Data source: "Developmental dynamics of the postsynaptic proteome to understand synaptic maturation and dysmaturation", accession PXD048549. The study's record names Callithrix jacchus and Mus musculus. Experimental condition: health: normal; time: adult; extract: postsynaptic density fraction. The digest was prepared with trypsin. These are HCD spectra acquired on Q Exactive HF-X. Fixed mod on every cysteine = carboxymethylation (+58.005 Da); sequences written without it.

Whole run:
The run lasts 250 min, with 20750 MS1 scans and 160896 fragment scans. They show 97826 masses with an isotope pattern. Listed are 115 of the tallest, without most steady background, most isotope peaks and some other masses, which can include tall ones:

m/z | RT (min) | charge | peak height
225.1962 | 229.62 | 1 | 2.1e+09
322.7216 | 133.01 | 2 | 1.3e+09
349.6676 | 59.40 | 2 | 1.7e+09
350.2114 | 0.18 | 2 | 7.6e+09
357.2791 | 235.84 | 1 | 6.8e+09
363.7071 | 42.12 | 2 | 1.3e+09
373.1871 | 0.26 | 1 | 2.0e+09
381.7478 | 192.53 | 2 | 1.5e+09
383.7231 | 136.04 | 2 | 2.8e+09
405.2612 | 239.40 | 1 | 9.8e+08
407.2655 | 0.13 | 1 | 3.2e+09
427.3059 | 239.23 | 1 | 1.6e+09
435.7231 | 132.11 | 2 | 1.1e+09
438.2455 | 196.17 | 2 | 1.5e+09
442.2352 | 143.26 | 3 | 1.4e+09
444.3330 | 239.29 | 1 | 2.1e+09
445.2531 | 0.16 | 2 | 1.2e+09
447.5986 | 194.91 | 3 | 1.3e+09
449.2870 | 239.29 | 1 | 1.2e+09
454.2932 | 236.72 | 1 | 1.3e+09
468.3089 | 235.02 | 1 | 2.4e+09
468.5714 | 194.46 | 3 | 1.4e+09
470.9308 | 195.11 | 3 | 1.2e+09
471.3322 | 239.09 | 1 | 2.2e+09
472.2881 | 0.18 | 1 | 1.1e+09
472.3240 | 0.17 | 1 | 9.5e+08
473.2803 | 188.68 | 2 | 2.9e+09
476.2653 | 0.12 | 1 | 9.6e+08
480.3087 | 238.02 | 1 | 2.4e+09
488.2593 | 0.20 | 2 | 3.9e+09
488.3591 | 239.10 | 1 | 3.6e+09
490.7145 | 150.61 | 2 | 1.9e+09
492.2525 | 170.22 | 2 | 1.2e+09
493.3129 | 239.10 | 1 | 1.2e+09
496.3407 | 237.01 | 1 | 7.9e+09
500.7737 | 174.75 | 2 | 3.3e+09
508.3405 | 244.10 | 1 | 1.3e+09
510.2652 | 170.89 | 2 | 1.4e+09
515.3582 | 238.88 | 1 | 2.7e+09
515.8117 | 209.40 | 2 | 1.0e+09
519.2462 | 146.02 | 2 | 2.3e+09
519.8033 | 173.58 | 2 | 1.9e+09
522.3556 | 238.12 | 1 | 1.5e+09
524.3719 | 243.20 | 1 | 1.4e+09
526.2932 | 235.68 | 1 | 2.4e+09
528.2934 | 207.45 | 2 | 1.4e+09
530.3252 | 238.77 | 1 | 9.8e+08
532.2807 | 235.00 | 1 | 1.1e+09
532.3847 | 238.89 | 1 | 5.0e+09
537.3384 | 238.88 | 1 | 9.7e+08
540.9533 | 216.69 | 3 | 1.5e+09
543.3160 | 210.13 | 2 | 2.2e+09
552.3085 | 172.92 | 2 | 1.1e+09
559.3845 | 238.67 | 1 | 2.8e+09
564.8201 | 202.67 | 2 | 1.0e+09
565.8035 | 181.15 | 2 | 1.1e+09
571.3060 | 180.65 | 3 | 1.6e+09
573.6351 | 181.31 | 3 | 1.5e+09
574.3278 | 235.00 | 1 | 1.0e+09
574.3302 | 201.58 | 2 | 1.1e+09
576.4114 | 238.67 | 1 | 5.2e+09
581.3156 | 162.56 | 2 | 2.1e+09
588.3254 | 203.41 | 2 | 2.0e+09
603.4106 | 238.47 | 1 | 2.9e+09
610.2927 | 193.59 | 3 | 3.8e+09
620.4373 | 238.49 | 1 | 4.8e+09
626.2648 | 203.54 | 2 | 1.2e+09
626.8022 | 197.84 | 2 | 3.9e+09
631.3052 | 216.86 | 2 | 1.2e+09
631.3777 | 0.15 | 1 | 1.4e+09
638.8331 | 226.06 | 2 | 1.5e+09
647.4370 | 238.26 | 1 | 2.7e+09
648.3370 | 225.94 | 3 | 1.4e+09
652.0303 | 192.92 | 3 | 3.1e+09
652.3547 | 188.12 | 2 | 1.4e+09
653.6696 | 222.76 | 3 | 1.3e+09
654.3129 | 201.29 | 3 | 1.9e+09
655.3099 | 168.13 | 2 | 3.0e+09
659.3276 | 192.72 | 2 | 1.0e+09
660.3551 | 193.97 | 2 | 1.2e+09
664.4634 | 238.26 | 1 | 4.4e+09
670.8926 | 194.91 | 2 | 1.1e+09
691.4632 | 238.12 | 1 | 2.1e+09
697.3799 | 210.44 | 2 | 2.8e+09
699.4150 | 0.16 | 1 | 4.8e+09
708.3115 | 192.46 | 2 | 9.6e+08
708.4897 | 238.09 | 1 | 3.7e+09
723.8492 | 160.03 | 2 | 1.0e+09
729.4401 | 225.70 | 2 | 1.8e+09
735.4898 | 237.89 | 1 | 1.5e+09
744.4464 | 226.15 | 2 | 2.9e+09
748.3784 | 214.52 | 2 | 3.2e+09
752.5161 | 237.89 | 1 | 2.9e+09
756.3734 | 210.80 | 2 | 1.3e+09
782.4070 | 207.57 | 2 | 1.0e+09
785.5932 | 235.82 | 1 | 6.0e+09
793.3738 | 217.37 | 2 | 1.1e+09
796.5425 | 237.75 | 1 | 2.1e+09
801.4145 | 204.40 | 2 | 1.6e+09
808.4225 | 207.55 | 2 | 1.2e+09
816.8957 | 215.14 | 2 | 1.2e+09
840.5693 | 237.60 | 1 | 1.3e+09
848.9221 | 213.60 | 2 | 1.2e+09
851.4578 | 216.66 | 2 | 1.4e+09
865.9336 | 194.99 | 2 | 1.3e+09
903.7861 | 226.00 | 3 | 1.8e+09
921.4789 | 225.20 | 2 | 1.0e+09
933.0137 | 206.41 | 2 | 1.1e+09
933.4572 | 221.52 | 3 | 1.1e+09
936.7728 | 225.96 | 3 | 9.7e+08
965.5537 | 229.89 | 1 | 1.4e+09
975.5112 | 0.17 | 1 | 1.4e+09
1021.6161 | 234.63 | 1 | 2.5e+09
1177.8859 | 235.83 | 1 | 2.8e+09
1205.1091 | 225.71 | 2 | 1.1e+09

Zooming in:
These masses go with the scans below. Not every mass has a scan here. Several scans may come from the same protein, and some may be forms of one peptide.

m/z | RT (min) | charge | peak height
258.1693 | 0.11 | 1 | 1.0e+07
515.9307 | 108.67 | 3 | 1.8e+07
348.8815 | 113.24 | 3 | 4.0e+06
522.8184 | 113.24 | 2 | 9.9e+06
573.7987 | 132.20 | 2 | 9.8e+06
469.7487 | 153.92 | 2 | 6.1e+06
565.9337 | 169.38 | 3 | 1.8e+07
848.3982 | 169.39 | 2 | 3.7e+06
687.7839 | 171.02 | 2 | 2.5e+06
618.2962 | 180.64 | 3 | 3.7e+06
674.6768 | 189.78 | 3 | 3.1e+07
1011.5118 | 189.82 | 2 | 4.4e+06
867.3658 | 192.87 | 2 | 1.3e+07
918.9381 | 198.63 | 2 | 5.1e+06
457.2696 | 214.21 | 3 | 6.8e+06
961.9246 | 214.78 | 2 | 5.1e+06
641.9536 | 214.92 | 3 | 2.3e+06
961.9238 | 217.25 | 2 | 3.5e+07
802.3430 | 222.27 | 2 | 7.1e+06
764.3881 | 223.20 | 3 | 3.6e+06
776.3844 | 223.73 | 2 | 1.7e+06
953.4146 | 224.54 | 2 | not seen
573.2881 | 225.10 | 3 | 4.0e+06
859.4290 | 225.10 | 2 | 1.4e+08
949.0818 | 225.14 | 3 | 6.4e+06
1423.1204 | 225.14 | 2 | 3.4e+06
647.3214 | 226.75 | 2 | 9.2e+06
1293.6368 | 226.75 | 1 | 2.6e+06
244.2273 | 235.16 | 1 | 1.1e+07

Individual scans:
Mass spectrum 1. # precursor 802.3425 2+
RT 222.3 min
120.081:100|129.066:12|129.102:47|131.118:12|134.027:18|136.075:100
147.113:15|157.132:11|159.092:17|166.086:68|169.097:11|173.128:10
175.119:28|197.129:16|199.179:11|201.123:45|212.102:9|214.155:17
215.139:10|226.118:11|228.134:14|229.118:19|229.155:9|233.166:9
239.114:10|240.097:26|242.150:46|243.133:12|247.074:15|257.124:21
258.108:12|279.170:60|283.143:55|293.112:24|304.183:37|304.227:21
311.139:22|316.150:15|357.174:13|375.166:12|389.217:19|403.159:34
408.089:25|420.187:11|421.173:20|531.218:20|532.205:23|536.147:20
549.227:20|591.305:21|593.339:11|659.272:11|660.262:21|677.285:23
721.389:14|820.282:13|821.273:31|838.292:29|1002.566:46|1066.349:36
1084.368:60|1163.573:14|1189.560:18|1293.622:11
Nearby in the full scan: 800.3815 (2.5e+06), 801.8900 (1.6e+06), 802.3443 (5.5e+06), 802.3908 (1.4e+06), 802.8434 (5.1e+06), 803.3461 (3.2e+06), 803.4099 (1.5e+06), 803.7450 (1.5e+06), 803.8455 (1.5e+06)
Candidate peptides: {"QQYEQCMDLQLF": "99%"}
Source protein: Spectrin alpha chain, non-erythrocytic 1 (SPTAN1, U3CBW2)
Ion assignments:
- 120.081: immonium F
- 136.075: immonium Y
- 166.086: y1
- 201.123: int. DL-28
- 214.155: int. LQ-28
- 229.118: int. DL
- 239.114: b2-18
- 240.097: b2-17
- 242.150: int. LQ
- 247.074: int. MD
- 257.124: b2
- 258.108: int. EQ
- 279.170: y2
- 293.112: int. YE
- 357.174: int. DLQ
- 389.217: y3-18
- 403.159: b3-17
- 408.089: int. CMD
- 420.187: b3
- 421.173: int. QYE
- 531.218: b4-18
- 532.205: b4-17
- 536.147: int. QCMD
- 549.227: b4
- 659.272: b5-18
- 660.262: b5-17
- 677.285: b5
- 821.273: b6-17
- 1066.349: b8-18
- 1084.368: b8

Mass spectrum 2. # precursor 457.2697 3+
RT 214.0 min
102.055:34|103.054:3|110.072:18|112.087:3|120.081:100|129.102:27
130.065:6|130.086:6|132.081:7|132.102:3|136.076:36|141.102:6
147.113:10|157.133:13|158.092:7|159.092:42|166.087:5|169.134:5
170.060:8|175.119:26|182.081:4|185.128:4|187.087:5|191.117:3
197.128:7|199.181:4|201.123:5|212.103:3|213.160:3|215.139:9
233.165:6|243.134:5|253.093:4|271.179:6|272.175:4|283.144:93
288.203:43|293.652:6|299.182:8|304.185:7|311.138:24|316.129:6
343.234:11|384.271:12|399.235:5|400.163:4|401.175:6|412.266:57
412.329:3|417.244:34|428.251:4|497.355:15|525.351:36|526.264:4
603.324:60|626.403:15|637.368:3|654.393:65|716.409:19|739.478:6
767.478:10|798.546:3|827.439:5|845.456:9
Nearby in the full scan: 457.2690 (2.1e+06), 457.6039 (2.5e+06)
Candidate peptides: {"RAALLELWELR": "99%"}
Source protein: Spectrin alpha chain, non-erythrocytic 1 (SPTAN1, U3CBW2)
Ion assignments:
- 102.055: immonium E
- 112.087: immonium R-17
- 157.133: int. AL-28
- 158.092: y1-17
- 159.092: immonium W
- 175.119: y1
- 185.128: int. AL
- 215.139: int. LE-28
- 243.134: int. LE
- 271.179: y2-17
- 288.203: y2
- 293.652: y4-17^2
- 299.182: b3
- 316.129: int. WE
- 384.271: a4
- 399.235: y3-18
- 412.266: b4
- 417.244: y3
- 497.355: a5
- 525.351: b5
- 603.324: y4
- 637.368: b6-17
- 654.393: b6
- 716.409: y5
- 739.478: a7
- 767.478: b7
- 827.439: y6-18
- 845.456: y6

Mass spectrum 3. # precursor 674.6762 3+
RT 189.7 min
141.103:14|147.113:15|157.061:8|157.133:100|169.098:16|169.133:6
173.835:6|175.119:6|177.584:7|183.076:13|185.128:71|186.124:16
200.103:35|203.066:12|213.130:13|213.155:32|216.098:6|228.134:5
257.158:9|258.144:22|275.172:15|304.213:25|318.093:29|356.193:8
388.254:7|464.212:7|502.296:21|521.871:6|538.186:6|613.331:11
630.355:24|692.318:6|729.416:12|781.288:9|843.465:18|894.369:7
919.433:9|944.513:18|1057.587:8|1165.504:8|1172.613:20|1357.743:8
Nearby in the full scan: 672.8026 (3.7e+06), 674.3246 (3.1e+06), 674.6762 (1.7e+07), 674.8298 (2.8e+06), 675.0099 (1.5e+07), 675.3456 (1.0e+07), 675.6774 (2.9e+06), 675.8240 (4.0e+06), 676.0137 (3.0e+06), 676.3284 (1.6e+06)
Candidate peptides: {"LASDDYGKDLTNVQNLQK": "99%"}
Source protein: Spectrin alpha chain, non-erythrocytic 1 (SPTAN1, U3CBW2)
Ion assignments:
- 147.113: y1
- 157.133: a2
- 185.128: b2
- 186.124: int. GK
- 203.066: int. SD
- 216.098: int. TN
- 228.134: int. VQ
- 257.158: y2-18
- 258.144: y2-17
- 275.172: y2
- 318.093: int. SDD
- 356.193: int. QNL
- 388.254: y3
- 464.212: int. DYGK
- 502.296: y4
- 613.331: y5-17
- 630.355: y5
- 729.416: y6
- 843.465: y7
- 919.433: y16^2
- 944.513: y8
- 1057.587: y9
- 1172.613: y10
- 1357.743: y12

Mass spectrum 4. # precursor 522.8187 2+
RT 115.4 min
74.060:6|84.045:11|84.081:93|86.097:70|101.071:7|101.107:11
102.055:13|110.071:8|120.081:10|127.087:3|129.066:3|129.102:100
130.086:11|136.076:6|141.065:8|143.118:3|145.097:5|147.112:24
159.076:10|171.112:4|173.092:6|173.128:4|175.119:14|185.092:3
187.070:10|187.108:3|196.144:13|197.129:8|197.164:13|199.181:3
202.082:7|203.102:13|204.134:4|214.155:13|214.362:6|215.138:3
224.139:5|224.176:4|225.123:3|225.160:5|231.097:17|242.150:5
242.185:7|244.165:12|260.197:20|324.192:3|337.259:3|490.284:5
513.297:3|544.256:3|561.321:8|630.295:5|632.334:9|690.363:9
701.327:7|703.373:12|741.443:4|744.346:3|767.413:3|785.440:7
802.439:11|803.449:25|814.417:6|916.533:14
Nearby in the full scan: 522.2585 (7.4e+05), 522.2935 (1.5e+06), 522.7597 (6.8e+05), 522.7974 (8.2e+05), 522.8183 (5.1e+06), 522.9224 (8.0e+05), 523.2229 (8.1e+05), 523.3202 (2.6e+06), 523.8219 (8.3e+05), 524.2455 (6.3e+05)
Candidate peptides: {"KLLEATELK": "99%"}
Source protein: Spectrin alpha chain, non-erythrocytic 1 (SPTAN1, U3CBW2)
Ion assignments:
- 74.060: immonium T
- 84.045: immonium E-18
- 84.081: immonium K-17
- 86.097: immonium L/I
- 101.107: a1
- 102.055: immonium E
- 129.102: y1-18
- 130.086: y1-17
- 147.112: y1
- 224.176: b2-18
- 225.160: b2-17
- 242.185: b2
- 260.197: y2
- 337.259: b3-18
- 490.284: y4
- 561.321: y5
- 690.363: y6
- 785.440: b7
- 803.449: y7
- 916.533: y8

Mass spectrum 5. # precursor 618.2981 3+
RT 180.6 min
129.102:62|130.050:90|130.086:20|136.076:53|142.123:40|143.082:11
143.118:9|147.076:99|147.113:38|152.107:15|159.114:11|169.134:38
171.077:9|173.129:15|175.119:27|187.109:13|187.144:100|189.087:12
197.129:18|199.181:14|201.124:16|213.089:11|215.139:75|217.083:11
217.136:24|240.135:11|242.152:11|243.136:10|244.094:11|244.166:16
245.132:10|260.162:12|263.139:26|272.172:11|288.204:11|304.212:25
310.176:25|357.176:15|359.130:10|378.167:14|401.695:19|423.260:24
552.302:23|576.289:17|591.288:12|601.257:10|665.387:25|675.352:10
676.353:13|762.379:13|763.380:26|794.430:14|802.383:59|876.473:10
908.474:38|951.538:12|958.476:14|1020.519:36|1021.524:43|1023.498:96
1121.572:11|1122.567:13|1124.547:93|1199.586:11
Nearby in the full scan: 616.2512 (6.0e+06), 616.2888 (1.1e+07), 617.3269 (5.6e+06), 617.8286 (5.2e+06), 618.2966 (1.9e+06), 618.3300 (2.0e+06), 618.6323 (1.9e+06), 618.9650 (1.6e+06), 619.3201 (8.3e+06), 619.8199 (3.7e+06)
Candidate peptides: {"KHEALM(+15.99)SDLSAYGSSIQ": "60%", "anything else": "40%"}
Source protein: Spectrin alpha chain, non-erythrocytic 1 (SPTAN1, U3CBW2), if the peptide is right
Ion assignments:
- 130.050: y1-17
- 136.076: immonium Y
- 147.076: y1
- 242.152: y2-18
- 243.136: y2-17
- 260.162: y2
- 591.288: b11-18^2
- 1023.498: b9-18
- 1199.586: b11

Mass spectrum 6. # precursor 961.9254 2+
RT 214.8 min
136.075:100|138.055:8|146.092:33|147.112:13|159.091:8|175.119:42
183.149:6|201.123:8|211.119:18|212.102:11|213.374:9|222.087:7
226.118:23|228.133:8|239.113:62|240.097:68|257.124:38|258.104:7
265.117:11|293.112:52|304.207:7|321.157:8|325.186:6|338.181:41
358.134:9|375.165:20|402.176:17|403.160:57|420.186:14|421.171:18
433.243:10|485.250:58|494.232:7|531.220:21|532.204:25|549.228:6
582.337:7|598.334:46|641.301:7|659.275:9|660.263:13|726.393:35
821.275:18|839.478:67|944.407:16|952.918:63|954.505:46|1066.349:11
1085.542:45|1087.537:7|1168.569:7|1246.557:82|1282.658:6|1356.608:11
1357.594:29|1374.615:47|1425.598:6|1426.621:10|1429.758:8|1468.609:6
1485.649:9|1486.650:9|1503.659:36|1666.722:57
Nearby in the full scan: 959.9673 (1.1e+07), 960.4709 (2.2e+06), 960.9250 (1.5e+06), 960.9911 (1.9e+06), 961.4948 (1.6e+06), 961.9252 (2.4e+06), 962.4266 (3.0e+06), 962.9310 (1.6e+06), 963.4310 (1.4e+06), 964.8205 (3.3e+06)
Relative to scan 1, this peptide measures about 319.17 Da heavier. Shared peaks include scan 1's b2, b3 and b4. Shifted by that mass: scan 1's y1 to 485.250 (y3 here), y2 to 598.334 (y4 here).
Candidate peptides: {"QQYEQCMDLQLFYR": "99%"}
Source protein: Spectrin alpha chain, non-erythrocytic 1 (SPTAN1, U3CBW2)
Ion assignments:
- 136.075: immonium Y
- 175.119: y1
- 239.113: b2-18
- 240.097: b2-17
- 257.124: b2
- 265.117: int. YE-28
- 293.112: int. YE
- 321.157: y2-17
- 338.181: y2
- 402.176: b3-18
- 403.160: b3-17
- 420.186: b3
- 421.171: int. QYE
- 485.250: y3
- 531.220: b4-18
- 532.204: b4-17
- 549.228: b4
- 598.334: y4
- 659.275: b5-18
- 660.263: b5-17
- 726.393: y5
- 821.275: b6-17
- 839.478: y6
- 952.918: p-18^2
- 954.505: y7
- 1066.349: b8-18
- 1085.542: y8
- 1246.557: y9
- 1356.608: y10-18
- 1357.594: y10-17
- 1374.615: y10
- 1485.649: y11-18
- 1486.650: y11-18+i
- 1503.659: y11
- 1666.722: y12

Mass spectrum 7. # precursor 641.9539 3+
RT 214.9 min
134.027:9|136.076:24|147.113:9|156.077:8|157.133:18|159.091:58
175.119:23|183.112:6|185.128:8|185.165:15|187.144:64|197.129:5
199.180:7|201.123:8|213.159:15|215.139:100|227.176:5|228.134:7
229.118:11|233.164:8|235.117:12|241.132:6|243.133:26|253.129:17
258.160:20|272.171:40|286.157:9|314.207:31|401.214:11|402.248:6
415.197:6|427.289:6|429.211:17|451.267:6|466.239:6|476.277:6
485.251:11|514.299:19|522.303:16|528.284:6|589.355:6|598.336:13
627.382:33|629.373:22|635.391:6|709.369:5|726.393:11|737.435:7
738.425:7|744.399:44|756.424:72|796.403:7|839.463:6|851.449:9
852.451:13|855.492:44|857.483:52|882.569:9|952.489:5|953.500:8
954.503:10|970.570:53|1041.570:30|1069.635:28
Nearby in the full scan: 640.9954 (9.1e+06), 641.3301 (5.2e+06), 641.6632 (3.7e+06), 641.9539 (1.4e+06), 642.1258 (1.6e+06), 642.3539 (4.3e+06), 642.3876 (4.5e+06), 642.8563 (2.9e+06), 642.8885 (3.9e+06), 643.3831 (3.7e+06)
Candidate peptides: {"QQYEQCMDLQLFYR picked at isotope +1": "85%", "anything else": "15%"}
Source protein: Spectrin alpha chain, non-erythrocytic 1 (SPTAN1, U3CBW2)
Ion assignments:
- 136.076: immonium Y
- 175.119: y1
- 485.251: y3
- 598.336: y4
- 709.369: y5-17
- 726.393: y5
- 954.503: y7

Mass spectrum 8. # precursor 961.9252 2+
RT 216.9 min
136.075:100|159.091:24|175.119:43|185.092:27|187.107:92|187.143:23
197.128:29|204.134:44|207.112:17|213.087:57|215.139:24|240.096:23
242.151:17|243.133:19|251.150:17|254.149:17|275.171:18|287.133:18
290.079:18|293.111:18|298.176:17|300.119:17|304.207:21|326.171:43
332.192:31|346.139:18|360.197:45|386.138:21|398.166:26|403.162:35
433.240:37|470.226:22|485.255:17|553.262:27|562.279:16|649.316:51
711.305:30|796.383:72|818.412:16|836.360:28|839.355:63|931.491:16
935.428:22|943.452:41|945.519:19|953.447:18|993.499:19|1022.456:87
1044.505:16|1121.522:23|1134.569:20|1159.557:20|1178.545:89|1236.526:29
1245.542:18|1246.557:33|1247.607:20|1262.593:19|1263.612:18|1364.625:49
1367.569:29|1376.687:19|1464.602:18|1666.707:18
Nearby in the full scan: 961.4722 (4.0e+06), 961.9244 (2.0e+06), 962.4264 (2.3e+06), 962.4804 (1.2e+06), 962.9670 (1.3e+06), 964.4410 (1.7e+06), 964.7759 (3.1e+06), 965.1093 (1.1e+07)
Same precursor as scan 6, but 2 min later. Shared peaks include scan 6's y1, y3, y9 and y12.
Candidate peptides: {"QQYEQCMDLQLFYR": "90%"}
Source protein: Spectrin alpha chain, non-erythrocytic 1 (SPTAN1, U3CBW2)
Ion assignments:
- 136.075: immonium Y
- 175.119: y1
- 240.096: b2-17
- 403.162: b3-17
- 485.255: y3
- 1246.557: y9
- 1666.707: y12
Likely also present: FSPDLWGVSVCTVDGQR/2 at m/z 962.45, with y3 360.197, y7 836.360, y8 935.428, y9 1022.456, y10 1121.522, y11 1178.545, y12 1364.625

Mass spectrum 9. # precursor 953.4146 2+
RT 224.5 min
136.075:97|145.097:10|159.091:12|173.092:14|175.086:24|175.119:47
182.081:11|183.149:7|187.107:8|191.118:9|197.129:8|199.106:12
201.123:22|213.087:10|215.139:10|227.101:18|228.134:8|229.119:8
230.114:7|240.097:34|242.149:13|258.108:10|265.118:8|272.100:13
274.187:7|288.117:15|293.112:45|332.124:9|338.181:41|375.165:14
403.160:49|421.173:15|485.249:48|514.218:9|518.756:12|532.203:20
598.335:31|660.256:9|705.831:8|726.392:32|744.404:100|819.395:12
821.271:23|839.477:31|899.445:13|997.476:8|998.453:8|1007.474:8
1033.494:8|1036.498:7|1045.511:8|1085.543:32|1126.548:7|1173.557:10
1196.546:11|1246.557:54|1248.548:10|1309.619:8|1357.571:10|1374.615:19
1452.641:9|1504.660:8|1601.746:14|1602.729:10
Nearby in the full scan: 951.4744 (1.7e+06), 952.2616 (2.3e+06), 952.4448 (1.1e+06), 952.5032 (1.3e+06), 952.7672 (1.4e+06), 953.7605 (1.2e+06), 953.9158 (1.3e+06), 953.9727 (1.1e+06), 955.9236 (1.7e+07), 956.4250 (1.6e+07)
Against scan 8, this peptide measures about 17.02 Da lighter. Recurring here: scan 8's y1, y3 and y9.
Candidate peptides: {"(-17.03)-QQYEQCMDLQLFYR": "99%"}
Source protein: Spectrin alpha chain, non-erythrocytic 1 (SPTAN1, U3CBW2)
Ion assignments:
- 136.075: immonium Y
- 175.119: y1
- 201.123: int. DL-28
- 229.119: int. DL
- 230.114: int. EQ-28
- 240.097: b2
- 242.149: int. LQ
- 258.108: int. EQ
- 265.118: int. YE-28
- 293.112: int. YE
- 338.181: y2
- 375.165: a3
- 403.160: b3
- 421.173: int. QYE
- 485.249: y3
- 532.203: b4
- 598.335: y4
- 660.256: b5
- 726.392: y5
- 821.271: b6
- 839.477: y6
- 1085.543: y8
- 1246.557: y9
- 1374.615: y10

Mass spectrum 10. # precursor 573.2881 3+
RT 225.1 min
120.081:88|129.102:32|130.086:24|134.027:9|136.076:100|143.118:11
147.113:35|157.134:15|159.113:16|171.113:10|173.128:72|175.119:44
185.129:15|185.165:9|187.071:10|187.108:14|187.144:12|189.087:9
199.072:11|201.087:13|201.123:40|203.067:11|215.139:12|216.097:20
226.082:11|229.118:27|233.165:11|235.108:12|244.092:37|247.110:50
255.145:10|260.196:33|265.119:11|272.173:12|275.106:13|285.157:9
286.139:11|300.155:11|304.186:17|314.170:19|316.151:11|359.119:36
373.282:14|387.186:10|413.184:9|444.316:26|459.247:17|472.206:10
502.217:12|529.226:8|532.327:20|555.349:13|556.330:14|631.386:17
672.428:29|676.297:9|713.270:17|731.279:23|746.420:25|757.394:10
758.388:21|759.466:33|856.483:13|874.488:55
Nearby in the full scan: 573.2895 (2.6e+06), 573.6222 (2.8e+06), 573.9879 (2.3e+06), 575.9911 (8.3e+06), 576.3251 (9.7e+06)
Candidate peptides: {"NEDLGDSLDSVEALLK": "99%"}
Source protein: Spectrin alpha chain, non-erythrocytic 1 (SPTAN1, U3CBW2)
Ion assignments:
- 129.102: y1-18
- 130.086: y1-17
- 147.113: y1
- 187.144: y3^2
- 216.097: a2
- 226.082: b2-18
- 244.092: b2
- 260.196: y2
- 286.139: int. DLG
- 300.155: int. VEA
- 314.170: int. EAL
- 316.151: int. DSL
- 359.119: b3
- 373.282: y3
- 387.186: int. SVEA
- 444.316: y4
- 472.206: b4
- 529.226: b5
- 555.349: y5-18
- 556.330: y5-17
- 672.428: y6
- 713.270: b7-18
- 731.279: b7
- 759.466: y7
- 856.483: y8-18
- 874.488: y8

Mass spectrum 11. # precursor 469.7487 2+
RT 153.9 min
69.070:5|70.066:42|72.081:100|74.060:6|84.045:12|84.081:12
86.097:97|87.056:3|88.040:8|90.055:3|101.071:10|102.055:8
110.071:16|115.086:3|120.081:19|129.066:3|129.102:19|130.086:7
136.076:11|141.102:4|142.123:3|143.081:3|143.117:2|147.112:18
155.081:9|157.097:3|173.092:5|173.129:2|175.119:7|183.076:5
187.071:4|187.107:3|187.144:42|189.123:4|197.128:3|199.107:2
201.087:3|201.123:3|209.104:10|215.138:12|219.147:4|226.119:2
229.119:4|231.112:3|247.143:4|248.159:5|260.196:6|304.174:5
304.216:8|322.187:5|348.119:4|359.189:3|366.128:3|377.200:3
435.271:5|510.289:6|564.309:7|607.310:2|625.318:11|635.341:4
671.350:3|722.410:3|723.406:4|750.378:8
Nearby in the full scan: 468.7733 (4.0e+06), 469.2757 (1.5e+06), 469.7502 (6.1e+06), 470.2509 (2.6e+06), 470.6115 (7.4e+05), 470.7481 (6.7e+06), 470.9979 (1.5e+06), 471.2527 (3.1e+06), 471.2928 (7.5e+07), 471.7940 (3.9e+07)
Candidate peptides: {"HALLEADVA": "85%", "anything else": "15%"}
Source protein: Spectrin alpha chain, non-erythrocytic 1 (SPTAN1, U3CBW2)
Ion assignments:
- 72.081: immonium V
- 84.045: immonium E-18
- 86.097: immonium L/I
- 88.040: immonium D
- 90.055: y1
- 102.055: immonium E
- 110.071: immonium H
- 173.092: int. EA-28
- 183.076: int. EA-18
- 187.071: int. AD
- 189.123: y2
- 201.087: int. EA
- 209.104: b2
- 304.174: b3-18
- 322.187: b3
- 435.271: b4
- 564.309: b5
- 750.378: b7

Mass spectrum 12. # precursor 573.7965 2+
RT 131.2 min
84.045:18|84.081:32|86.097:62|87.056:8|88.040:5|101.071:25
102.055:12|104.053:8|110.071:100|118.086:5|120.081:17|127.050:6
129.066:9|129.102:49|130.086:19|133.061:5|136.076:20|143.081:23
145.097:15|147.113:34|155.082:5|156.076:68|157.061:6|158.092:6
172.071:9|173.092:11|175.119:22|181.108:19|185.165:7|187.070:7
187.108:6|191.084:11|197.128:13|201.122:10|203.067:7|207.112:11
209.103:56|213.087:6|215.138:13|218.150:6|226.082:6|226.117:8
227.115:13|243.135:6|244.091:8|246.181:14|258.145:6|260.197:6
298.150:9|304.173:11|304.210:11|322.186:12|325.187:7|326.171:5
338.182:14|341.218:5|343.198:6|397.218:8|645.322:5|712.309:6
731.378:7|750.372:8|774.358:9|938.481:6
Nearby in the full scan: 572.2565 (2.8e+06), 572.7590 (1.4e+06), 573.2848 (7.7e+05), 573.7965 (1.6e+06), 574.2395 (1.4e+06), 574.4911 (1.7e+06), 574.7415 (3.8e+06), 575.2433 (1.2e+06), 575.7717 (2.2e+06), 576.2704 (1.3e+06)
Compared with scan 11, the neutral mass is about 208.10 Da heavier. The peaks in common include scan 11's b2, b3 and b7. Moved by the same mass: that scan's y1 to 298.150 (y3 here), y2 to 397.218 (y4 here).
Candidate peptides: {"HALLEADVAAH": "99%"}
Source protein: Spectrin alpha chain, non-erythrocytic 1 (SPTAN1, U3CBW2)
Ion assignments:
- 84.045: immonium E-18
- 86.097: immonium L/I
- 88.040: immonium D
- 102.055: immonium E
- 110.071: immonium H
- 156.076: y1
- 181.108: a2
- 209.103: b2
- 227.115: y2
- 298.150: y3
- 304.173: b3-18
- 322.186: b3
- 397.218: y4
- 750.372: b7
- 938.481: y9

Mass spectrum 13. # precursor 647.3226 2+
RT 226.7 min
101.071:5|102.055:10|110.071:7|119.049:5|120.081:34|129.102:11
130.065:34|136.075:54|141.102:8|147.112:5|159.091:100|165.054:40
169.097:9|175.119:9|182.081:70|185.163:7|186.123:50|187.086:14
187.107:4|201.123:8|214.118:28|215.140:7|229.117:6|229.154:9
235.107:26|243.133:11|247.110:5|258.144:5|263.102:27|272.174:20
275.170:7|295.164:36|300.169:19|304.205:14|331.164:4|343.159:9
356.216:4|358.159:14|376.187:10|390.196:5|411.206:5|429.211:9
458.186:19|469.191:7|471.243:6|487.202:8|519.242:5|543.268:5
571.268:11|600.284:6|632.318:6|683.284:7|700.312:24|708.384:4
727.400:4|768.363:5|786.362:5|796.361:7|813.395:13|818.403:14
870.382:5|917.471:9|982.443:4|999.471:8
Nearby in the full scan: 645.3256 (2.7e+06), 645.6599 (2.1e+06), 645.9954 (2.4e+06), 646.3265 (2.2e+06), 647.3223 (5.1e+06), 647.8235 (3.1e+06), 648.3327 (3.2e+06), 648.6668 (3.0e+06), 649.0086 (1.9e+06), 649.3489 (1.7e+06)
Candidate peptides: {"NVEDIELWLY": "99%"}
Source protein: Spectrin alpha chain, non-erythrocytic 1 (SPTAN1, U3CBW2)
Ion assignments:
- 102.055: immonium E
- 136.075: immonium Y
- 159.091: immonium W
- 182.081: y1
- 186.123: a2
- 201.123: int. VE-28
- 214.118: b2
- 215.140: int. IE-28
- 229.117: int. VE
- 243.133: int. IE
- 272.174: int. LW-28
- 295.164: y2
- 300.169: int. LW
- 343.159: b3
- 356.216: int. IEL
- 358.159: int. EDI
- 429.211: int. ELW
- 458.186: b4
- 471.243: int. DIEL
- 487.202: int. EDIE
- 571.268: b5
- 683.284: b6-17
- 700.312: b6
- 796.361: b7-17
- 813.395: b7
- 982.443: b8-17
- 999.471: b8

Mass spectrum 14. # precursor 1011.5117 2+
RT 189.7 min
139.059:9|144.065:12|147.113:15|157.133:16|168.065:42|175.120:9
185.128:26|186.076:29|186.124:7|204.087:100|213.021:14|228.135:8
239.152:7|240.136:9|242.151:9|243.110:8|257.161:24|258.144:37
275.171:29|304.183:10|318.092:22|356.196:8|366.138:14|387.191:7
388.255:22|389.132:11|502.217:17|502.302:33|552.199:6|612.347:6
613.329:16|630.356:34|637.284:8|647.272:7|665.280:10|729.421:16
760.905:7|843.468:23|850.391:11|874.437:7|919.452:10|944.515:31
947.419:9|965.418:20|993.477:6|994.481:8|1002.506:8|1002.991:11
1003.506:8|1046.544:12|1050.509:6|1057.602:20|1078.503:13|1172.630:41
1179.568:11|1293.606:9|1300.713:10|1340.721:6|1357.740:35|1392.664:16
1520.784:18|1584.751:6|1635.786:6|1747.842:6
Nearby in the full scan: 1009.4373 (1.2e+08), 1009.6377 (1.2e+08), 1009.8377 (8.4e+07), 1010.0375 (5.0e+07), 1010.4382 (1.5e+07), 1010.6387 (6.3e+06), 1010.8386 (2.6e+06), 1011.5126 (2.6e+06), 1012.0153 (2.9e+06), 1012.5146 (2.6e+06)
The same neutral mass as scan 3, at another charge and at about the same time. Recurring here: scan 3's y5, y6, y7, y8, y9, y10, y12 and y16^2.
Candidate peptides: {"LASDDYGKDLTNVQNLQK": "99%"}
Source protein: Spectrin alpha chain, non-erythrocytic 1 (SPTAN1, U3CBW2)
Ion assignments:
- 147.113: y1
- 157.133: a2
- 185.128: b2
- 186.124: int. GK
- 228.135: int. VQ
- 242.151: int. LQ
- 243.110: int. QN
- 257.161: y2-18
- 258.144: y2-17
- 275.171: y2
- 318.092: int. SDD
- 356.196: int. QNL
- 387.191: b4
- 388.255: y3
- 389.132: int. ASDD
- 502.217: b5
- 502.302: y4
- 613.329: y5-17
- 630.356: y5
- 637.284: a6
- 647.272: b6-18
- 665.280: b6
- 729.421: y6
- 760.905: y13^2
- 843.468: y7
- 850.391: b8
- 874.437: b16^2
- 919.452: y16^2
- 944.515: y8
- 947.419: b9-18
- 965.418: b9
- 1002.506: p-18^2
- 1002.991: p-17^2
- 1050.509: a10
- 1057.602: y9
- 1078.503: b10
- 1172.630: y10
- 1179.568: b11
- 1293.606: b12
- 1300.713: y11
- 1340.721: y12-17
- 1357.740: y12
- 1392.664: b13
- 1520.784: y13
- 1747.842: b16

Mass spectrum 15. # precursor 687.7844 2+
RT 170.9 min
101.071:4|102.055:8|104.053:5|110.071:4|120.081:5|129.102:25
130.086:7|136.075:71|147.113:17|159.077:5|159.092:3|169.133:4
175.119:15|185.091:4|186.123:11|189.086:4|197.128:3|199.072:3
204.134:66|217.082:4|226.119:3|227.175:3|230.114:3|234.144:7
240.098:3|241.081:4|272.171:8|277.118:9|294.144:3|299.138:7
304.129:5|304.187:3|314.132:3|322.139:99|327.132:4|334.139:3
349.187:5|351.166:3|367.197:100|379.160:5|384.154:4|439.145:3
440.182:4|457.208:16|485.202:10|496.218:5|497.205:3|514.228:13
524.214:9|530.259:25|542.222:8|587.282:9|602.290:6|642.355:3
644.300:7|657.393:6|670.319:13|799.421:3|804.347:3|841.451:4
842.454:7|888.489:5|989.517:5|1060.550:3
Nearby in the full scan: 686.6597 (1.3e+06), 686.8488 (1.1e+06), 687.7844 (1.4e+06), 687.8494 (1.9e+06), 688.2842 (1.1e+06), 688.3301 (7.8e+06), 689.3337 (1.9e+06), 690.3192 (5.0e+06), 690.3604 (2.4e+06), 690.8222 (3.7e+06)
Candidate peptides: unassigned

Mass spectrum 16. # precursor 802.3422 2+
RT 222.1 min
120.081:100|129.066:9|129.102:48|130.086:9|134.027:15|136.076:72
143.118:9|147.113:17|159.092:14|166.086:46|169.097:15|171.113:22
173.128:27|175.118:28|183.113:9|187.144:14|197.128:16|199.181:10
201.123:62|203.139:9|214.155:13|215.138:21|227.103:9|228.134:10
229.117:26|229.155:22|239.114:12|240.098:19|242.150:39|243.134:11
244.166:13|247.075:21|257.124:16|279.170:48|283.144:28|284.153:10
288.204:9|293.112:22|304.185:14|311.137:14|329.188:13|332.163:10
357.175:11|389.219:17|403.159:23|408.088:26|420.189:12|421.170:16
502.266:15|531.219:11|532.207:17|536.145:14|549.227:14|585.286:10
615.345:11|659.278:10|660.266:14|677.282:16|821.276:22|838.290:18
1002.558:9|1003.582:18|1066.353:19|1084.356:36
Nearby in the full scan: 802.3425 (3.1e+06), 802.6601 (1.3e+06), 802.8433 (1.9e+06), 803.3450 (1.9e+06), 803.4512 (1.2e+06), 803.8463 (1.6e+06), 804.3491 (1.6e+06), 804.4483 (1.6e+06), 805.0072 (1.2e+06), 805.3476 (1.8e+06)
Same precursor as scan 1 and at about the same time. The peaks in common include scan 1's b2, b3, b4, b5, b8, y1 and y2.
Candidate peptides: {"QQYEQCMDLQLF": "99%"}
Source protein: Spectrin alpha chain, non-erythrocytic 1 (SPTAN1, U3CBW2)
Ion assignments:
- 120.081: immonium F
- 136.076: immonium Y
- 166.086: y1
- 201.123: int. DL-28
- 214.155: int. LQ-28
- 229.117: int. DL
- 239.114: b2-18
- 240.098: b2-17
- 242.150: int. LQ
- 247.075: int. MD
- 257.124: b2
- 279.170: y2
- 293.112: int. YE
- 357.175: int. DLQ
- 389.219: y3-18
- 403.159: b3-17
- 408.088: int. CMD
- 420.189: b3
- 421.170: int. QYE
- 531.219: b4-18
- 532.207: b4-17
- 536.145: int. QCMD
- 549.227: b4
- 659.278: b5-18
- 660.266: b5-17
- 677.282: b5
- 821.276: b6-17
- 838.290: b6
- 1066.353: b8-18
- 1084.356: b8

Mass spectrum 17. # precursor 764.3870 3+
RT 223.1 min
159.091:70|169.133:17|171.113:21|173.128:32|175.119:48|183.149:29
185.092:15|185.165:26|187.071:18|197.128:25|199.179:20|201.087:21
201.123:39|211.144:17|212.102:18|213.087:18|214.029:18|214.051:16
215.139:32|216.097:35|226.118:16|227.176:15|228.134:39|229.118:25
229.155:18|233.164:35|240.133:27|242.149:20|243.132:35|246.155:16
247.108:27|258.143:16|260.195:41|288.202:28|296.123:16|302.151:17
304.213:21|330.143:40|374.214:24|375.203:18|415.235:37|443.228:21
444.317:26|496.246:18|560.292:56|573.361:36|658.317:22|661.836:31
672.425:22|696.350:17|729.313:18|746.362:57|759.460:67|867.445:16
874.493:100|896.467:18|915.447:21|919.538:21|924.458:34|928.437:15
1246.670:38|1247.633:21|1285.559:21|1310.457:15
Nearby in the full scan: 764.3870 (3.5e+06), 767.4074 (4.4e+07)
Against scan 10, the neutral mass is about 573.30 Da heavier. Recurring here: that scan's y2, y4, y6, y7 and y8.
Candidate peptides: {"EAFLLNEDLGDSLDSVEALLK": "90%"}
Source protein: Spectrin alpha chain, non-erythrocytic 1 (SPTAN1, U3CBW2)
Ion assignments:
- 201.087: b2
- 260.195: y2
- 330.143: b3-18
- 443.228: b4-18
- 444.317: y4
- 573.361: y5
- 672.425: y6
- 759.460: y7
- 874.493: y8
- 1246.670: y12

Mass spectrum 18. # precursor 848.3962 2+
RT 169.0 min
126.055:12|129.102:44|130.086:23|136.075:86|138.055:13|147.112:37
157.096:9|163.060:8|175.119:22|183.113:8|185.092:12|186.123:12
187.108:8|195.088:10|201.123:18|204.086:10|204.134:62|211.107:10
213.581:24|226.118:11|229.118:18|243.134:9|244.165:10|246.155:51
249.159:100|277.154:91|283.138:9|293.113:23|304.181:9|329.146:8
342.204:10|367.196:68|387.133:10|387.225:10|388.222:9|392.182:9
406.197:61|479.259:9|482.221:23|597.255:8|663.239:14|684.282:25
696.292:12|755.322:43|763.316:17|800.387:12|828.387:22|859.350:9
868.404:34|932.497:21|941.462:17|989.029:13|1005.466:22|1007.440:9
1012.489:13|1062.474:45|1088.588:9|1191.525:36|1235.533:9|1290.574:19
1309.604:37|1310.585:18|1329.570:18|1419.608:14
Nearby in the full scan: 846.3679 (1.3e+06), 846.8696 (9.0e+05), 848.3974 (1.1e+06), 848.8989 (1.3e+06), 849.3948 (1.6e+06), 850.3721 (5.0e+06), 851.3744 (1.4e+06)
Candidate peptides: {"LYEVEGHLASDDYGK": "99%"}
Source protein: Spectrin alpha chain, non-erythrocytic 1 (SPTAN1, U3CBW2)
Ion assignments:
- 129.102: y1-18
- 130.086: y1-17
- 136.075: immonium Y
- 147.112: y1
- 186.123: y2-18
- 187.108: y2-17
- 195.088: int. GH
- 201.123: int. EV-28
- 204.134: y2
- 211.107: int. EV-18
- 229.118: int. EV
- 249.159: a2
- 277.154: b2
- 293.113: int. YE
- 367.196: y3
- 392.182: int. YEV
- 406.197: b3
- 482.221: y4
- 597.255: y5
- 684.282: y6
- 755.322: y7
- 800.387: a7
- 828.387: b7
- 868.404: y8
- 941.462: b8
- 1005.466: y9
- 1062.474: y10
- 1191.525: y11
- 1290.574: y12

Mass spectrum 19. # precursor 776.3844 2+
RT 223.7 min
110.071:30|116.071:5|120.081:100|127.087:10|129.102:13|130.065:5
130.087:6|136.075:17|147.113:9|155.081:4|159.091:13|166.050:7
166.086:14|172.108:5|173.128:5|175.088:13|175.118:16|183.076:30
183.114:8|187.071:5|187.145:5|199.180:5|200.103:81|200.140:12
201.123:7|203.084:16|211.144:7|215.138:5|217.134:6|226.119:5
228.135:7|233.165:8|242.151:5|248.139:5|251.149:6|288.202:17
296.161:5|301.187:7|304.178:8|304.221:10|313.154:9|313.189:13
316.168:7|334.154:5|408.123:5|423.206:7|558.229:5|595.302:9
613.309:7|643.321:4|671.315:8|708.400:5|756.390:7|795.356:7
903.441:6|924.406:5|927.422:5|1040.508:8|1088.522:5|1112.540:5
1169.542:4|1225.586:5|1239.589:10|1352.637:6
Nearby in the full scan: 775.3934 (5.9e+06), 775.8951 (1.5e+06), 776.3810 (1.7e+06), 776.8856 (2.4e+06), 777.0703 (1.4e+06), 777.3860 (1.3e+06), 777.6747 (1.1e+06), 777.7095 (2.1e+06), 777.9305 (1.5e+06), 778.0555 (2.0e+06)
Candidate peptides: {"AQLADSFHLQQFF": "45%", "anything else": "55%"}
Source protein: Spectrin alpha chain, non-erythrocytic 1 (SPTAN1, U3CBW2), if the peptide is right
Ion assignments:
- 110.071: immonium H
- 120.081: immonium F
- 166.086: y1
- 172.108: a2
- 183.076: b2-17
- 187.071: int. AD
- 200.103: b2
- 242.151: int. QL
- 251.149: int. HL
- 296.161: b3-17
- 313.154: y2
- 313.189: b3
- 1239.589: b11
- 1352.637: y11

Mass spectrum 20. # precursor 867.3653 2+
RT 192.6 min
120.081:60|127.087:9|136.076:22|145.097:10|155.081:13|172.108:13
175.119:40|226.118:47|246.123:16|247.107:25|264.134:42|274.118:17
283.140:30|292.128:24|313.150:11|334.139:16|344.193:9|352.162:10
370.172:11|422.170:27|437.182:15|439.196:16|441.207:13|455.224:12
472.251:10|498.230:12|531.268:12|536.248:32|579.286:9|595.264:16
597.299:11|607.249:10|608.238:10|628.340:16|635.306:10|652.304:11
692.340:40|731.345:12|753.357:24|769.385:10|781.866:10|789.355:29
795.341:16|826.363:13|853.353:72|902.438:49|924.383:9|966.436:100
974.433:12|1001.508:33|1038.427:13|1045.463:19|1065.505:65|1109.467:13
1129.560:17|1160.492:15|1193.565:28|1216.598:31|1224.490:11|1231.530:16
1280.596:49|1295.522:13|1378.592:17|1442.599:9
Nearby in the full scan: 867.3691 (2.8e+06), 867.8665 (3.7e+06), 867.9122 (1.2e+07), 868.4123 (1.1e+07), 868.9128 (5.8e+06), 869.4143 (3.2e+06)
Candidate peptides: {"QYFADANEAESWM(+15.99)R": "95%"}
Source protein: Spectrin alpha chain, non-erythrocytic 1 (SPTAN1, U3CBW2)
Ion assignments:
- 120.081: immonium F
- 136.076: immonium Y
- 175.119: y1
- 264.134: a2
- 274.118: b2-18
- 292.128: b2
- 334.139: int. FAD
- 422.170: b3-17
- 439.196: b3
- 531.268: y4-64
- 595.264: y4
- 607.249: b5-18
- 608.238: b5-17
- 731.345: y6-64
- 795.341: y6
- 924.383: y7
- 974.433: y8-64
- 1038.427: y8
- 1045.463: y9-64
- 1109.467: y9
- 1160.492: y10-64
- 1224.490: y10
- 1231.530: y11-64
- 1295.522: y11
- 1378.592: y12-64
- 1442.599: y12

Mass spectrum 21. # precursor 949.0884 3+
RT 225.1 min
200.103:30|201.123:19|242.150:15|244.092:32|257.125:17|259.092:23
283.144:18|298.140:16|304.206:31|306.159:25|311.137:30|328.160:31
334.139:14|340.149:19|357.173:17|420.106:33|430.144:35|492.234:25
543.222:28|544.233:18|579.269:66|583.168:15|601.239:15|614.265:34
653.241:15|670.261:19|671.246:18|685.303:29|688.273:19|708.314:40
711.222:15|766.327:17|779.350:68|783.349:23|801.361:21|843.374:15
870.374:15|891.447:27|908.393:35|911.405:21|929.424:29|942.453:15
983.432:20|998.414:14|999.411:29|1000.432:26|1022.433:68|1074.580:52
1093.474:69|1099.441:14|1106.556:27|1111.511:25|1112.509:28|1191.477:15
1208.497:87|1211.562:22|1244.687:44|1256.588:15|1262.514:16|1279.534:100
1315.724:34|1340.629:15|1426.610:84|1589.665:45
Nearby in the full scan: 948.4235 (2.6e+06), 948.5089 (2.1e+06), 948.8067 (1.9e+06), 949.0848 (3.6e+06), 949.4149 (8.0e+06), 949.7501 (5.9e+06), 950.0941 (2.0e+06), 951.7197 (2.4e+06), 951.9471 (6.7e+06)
Candidate peptides: {"QDLEDSLQAQQYFADANEAESWMR": "99%"}
Source protein: Spectrin alpha chain, non-erythrocytic 1 (SPTAN1, U3CBW2)
Ion assignments:
- 200.103: int. QA
- 201.123: int. SL
- 242.150: int. LQ
- 244.092: b2
- 257.125: int. QQ
- 283.144: int. YF-28
- 306.159: y2
- 311.137: int. YF
- 328.160: int. QAQ
- 334.139: int. FAD
- 340.149: b3-17
- 357.173: b3
- 492.234: y3
- 579.269: y4
- 601.239: b5
- 670.261: b6-18
- 671.246: b6-17
- 688.273: b6
- 708.314: y5
- 779.350: y6
- 783.349: b7-18
- 801.361: b7
- 908.393: y7
- 911.405: b8-18
- 929.424: b8
- 983.432: b9-17
- 1022.433: y8
- 1093.474: y9
- 1191.477: y10-17
- 1208.497: y10
- 1256.588: b11
- 1262.514: y11-17
- 1279.534: y11
- 1426.610: y12
- 1589.665: y13

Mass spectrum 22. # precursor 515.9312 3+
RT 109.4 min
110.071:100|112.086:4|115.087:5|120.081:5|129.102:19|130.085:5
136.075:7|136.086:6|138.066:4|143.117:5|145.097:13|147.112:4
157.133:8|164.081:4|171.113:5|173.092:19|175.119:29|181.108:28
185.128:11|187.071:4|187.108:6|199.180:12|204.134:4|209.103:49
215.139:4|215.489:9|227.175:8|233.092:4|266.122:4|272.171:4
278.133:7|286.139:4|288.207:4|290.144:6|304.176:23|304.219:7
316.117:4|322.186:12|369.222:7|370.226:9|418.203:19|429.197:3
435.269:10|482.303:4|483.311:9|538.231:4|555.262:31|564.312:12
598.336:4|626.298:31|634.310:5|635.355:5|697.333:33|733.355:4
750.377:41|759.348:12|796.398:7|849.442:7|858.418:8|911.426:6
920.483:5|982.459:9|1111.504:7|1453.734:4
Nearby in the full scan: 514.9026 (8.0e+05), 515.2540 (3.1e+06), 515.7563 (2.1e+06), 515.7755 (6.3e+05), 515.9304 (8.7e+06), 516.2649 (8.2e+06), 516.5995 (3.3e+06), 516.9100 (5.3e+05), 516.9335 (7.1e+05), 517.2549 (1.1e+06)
Against scan 12, the neutral mass is about 399.19 Da heavier. Recurring here: that scan's b2, b3 and b7. Moved by the same mass: scan 12's y1 to 555.262 (y4 here), y2 to 626.298 (y5 here), y3 to 697.333 (y6 here), y4 to 796.398 (y7 here).
Candidate peptides: {"HALLEADVAAHQDR": "99%"}
Source protein: Spectrin alpha chain, non-erythrocytic 1 (SPTAN1, U3CBW2)
Ion assignments:
- 110.071: immonium H
- 112.086: immonium R-17
- 143.117: int. VA-28
- 157.133: int. AL-28
- 171.113: int. VA
- 175.119: y1
- 181.108: a2
- 185.128: int. AL
- 187.071: int. AD
- 199.180: int. LL-28
- 209.103: b2
- 227.175: int. LL
- 266.122: int. HQ
- 278.133: y4^2
- 286.139: int. ADV
- 290.144: y2
- 304.176: b3-18
- 322.186: b3
- 418.203: y3
- 429.197: int. LEAD
- 435.269: b4
- 538.231: y4-17
- 555.262: y4
- 564.312: b5
- 626.298: y5
- 635.355: b6
- 697.333: y6
- 750.377: b7
- 796.398: y7
- 849.442: b8
- 911.426: y8
- 920.483: b9
- 982.459: y9
- 1111.504: y10

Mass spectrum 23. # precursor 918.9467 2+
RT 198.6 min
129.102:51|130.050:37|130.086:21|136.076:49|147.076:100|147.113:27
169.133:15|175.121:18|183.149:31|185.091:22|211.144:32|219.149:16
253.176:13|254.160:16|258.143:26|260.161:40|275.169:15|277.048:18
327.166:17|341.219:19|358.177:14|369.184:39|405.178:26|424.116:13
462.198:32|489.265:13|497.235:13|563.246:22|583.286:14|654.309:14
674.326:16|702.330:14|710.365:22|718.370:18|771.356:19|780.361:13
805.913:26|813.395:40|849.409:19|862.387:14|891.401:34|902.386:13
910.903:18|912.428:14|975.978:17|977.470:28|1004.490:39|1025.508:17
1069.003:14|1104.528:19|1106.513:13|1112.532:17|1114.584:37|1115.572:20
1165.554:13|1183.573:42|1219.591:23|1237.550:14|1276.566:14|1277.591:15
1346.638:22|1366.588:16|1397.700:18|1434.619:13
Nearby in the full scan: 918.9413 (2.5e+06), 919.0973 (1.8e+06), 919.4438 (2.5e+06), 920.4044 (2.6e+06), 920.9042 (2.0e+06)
Candidate peptides: {"KHEALMSDLSAYGSSIQ": "99%"}
Source protein: Spectrin alpha chain, non-erythrocytic 1 (SPTAN1, U3CBW2)
Ion assignments:
- 130.050: y1-17
- 136.076: immonium Y
- 147.076: y1
- 260.161: y2
- 583.286: b11-18^2
- 654.309: y6
- 702.330: b13^2
- 710.365: b6
- 780.361: b7-17
- 912.428: b8
- 1025.508: b9
- 1112.532: b10
- 1165.554: b11-18
- 1183.573: b11
- 1346.638: b12

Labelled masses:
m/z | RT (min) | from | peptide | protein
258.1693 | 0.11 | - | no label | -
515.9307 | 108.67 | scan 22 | HALLEADVAAHQDR | SPTAN1
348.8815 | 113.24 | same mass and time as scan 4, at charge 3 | KLLEATELK | SPTAN1
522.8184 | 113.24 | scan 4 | KLLEATELK | SPTAN1
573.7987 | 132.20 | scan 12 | HALLEADVAAH | SPTAN1
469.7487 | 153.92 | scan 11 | HALLEADVA | SPTAN1
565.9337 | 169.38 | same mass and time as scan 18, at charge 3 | LYEVEGHLASDDYGK | SPTAN1
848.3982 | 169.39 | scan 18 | LYEVEGHLASDDYGK | SPTAN1
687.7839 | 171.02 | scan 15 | no label | -
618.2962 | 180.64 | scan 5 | KHEALM(+15.99)SDLSAYGSSIQ (uncertain) | SPTAN1, if the peptide is right
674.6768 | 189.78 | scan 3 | LASDDYGKDLTNVQNLQK | SPTAN1
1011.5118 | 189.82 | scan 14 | LASDDYGKDLTNVQNLQK | SPTAN1
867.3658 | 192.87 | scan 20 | QYFADANEAESWM(+15.99)R | SPTAN1
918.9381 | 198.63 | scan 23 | KHEALMSDLSAYGSSIQ | SPTAN1
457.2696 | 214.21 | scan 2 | RAALLELWELR | SPTAN1
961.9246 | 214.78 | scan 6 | QQYEQCMDLQLFYR | SPTAN1
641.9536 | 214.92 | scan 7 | QQYEQCMDLQLFYR picked at isotope +1 | SPTAN1
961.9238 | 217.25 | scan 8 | QQYEQCMDLQLFYR | SPTAN1
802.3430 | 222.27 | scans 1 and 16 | QQYEQCMDLQLF | SPTAN1
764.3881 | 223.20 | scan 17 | EAFLLNEDLGDSLDSVEALLK | SPTAN1
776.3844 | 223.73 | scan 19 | AQLADSFHLQQFF (only a guess) | SPTAN1, if the peptide is right
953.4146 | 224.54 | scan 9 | (-17.03)-QQYEQCMDLQLFYR | SPTAN1
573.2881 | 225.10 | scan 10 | NEDLGDSLDSVEALLK | SPTAN1
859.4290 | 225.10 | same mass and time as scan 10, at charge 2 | NEDLGDSLDSVEALLK | SPTAN1
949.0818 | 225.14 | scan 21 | QDLEDSLQAQQYFADANEAESWMR | SPTAN1
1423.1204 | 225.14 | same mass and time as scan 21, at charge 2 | QDLEDSLQAQQYFADANEAESWMR | SPTAN1
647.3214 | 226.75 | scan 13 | NVEDIELWLY | SPTAN1
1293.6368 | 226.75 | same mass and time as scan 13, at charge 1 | NVEDIELWLY | SPTAN1
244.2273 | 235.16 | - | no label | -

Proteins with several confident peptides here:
- Scans 1, 2, 3, 4, 6, 7, 8, 9, 10, 11, 12, 13, 14, 16, 17, 18, 20, 21, 22 and 23: 15 peptides of Spectrin alpha chain, non-erythrocytic 1 (SPTAN1, U3CBW2). These scans cover residues 449-459, 461-474, 487-507, 662-670, 686-718, 720-733, 884-907 and 931-947 of its 2477 residues. Scans 5 and 19 may belong here too.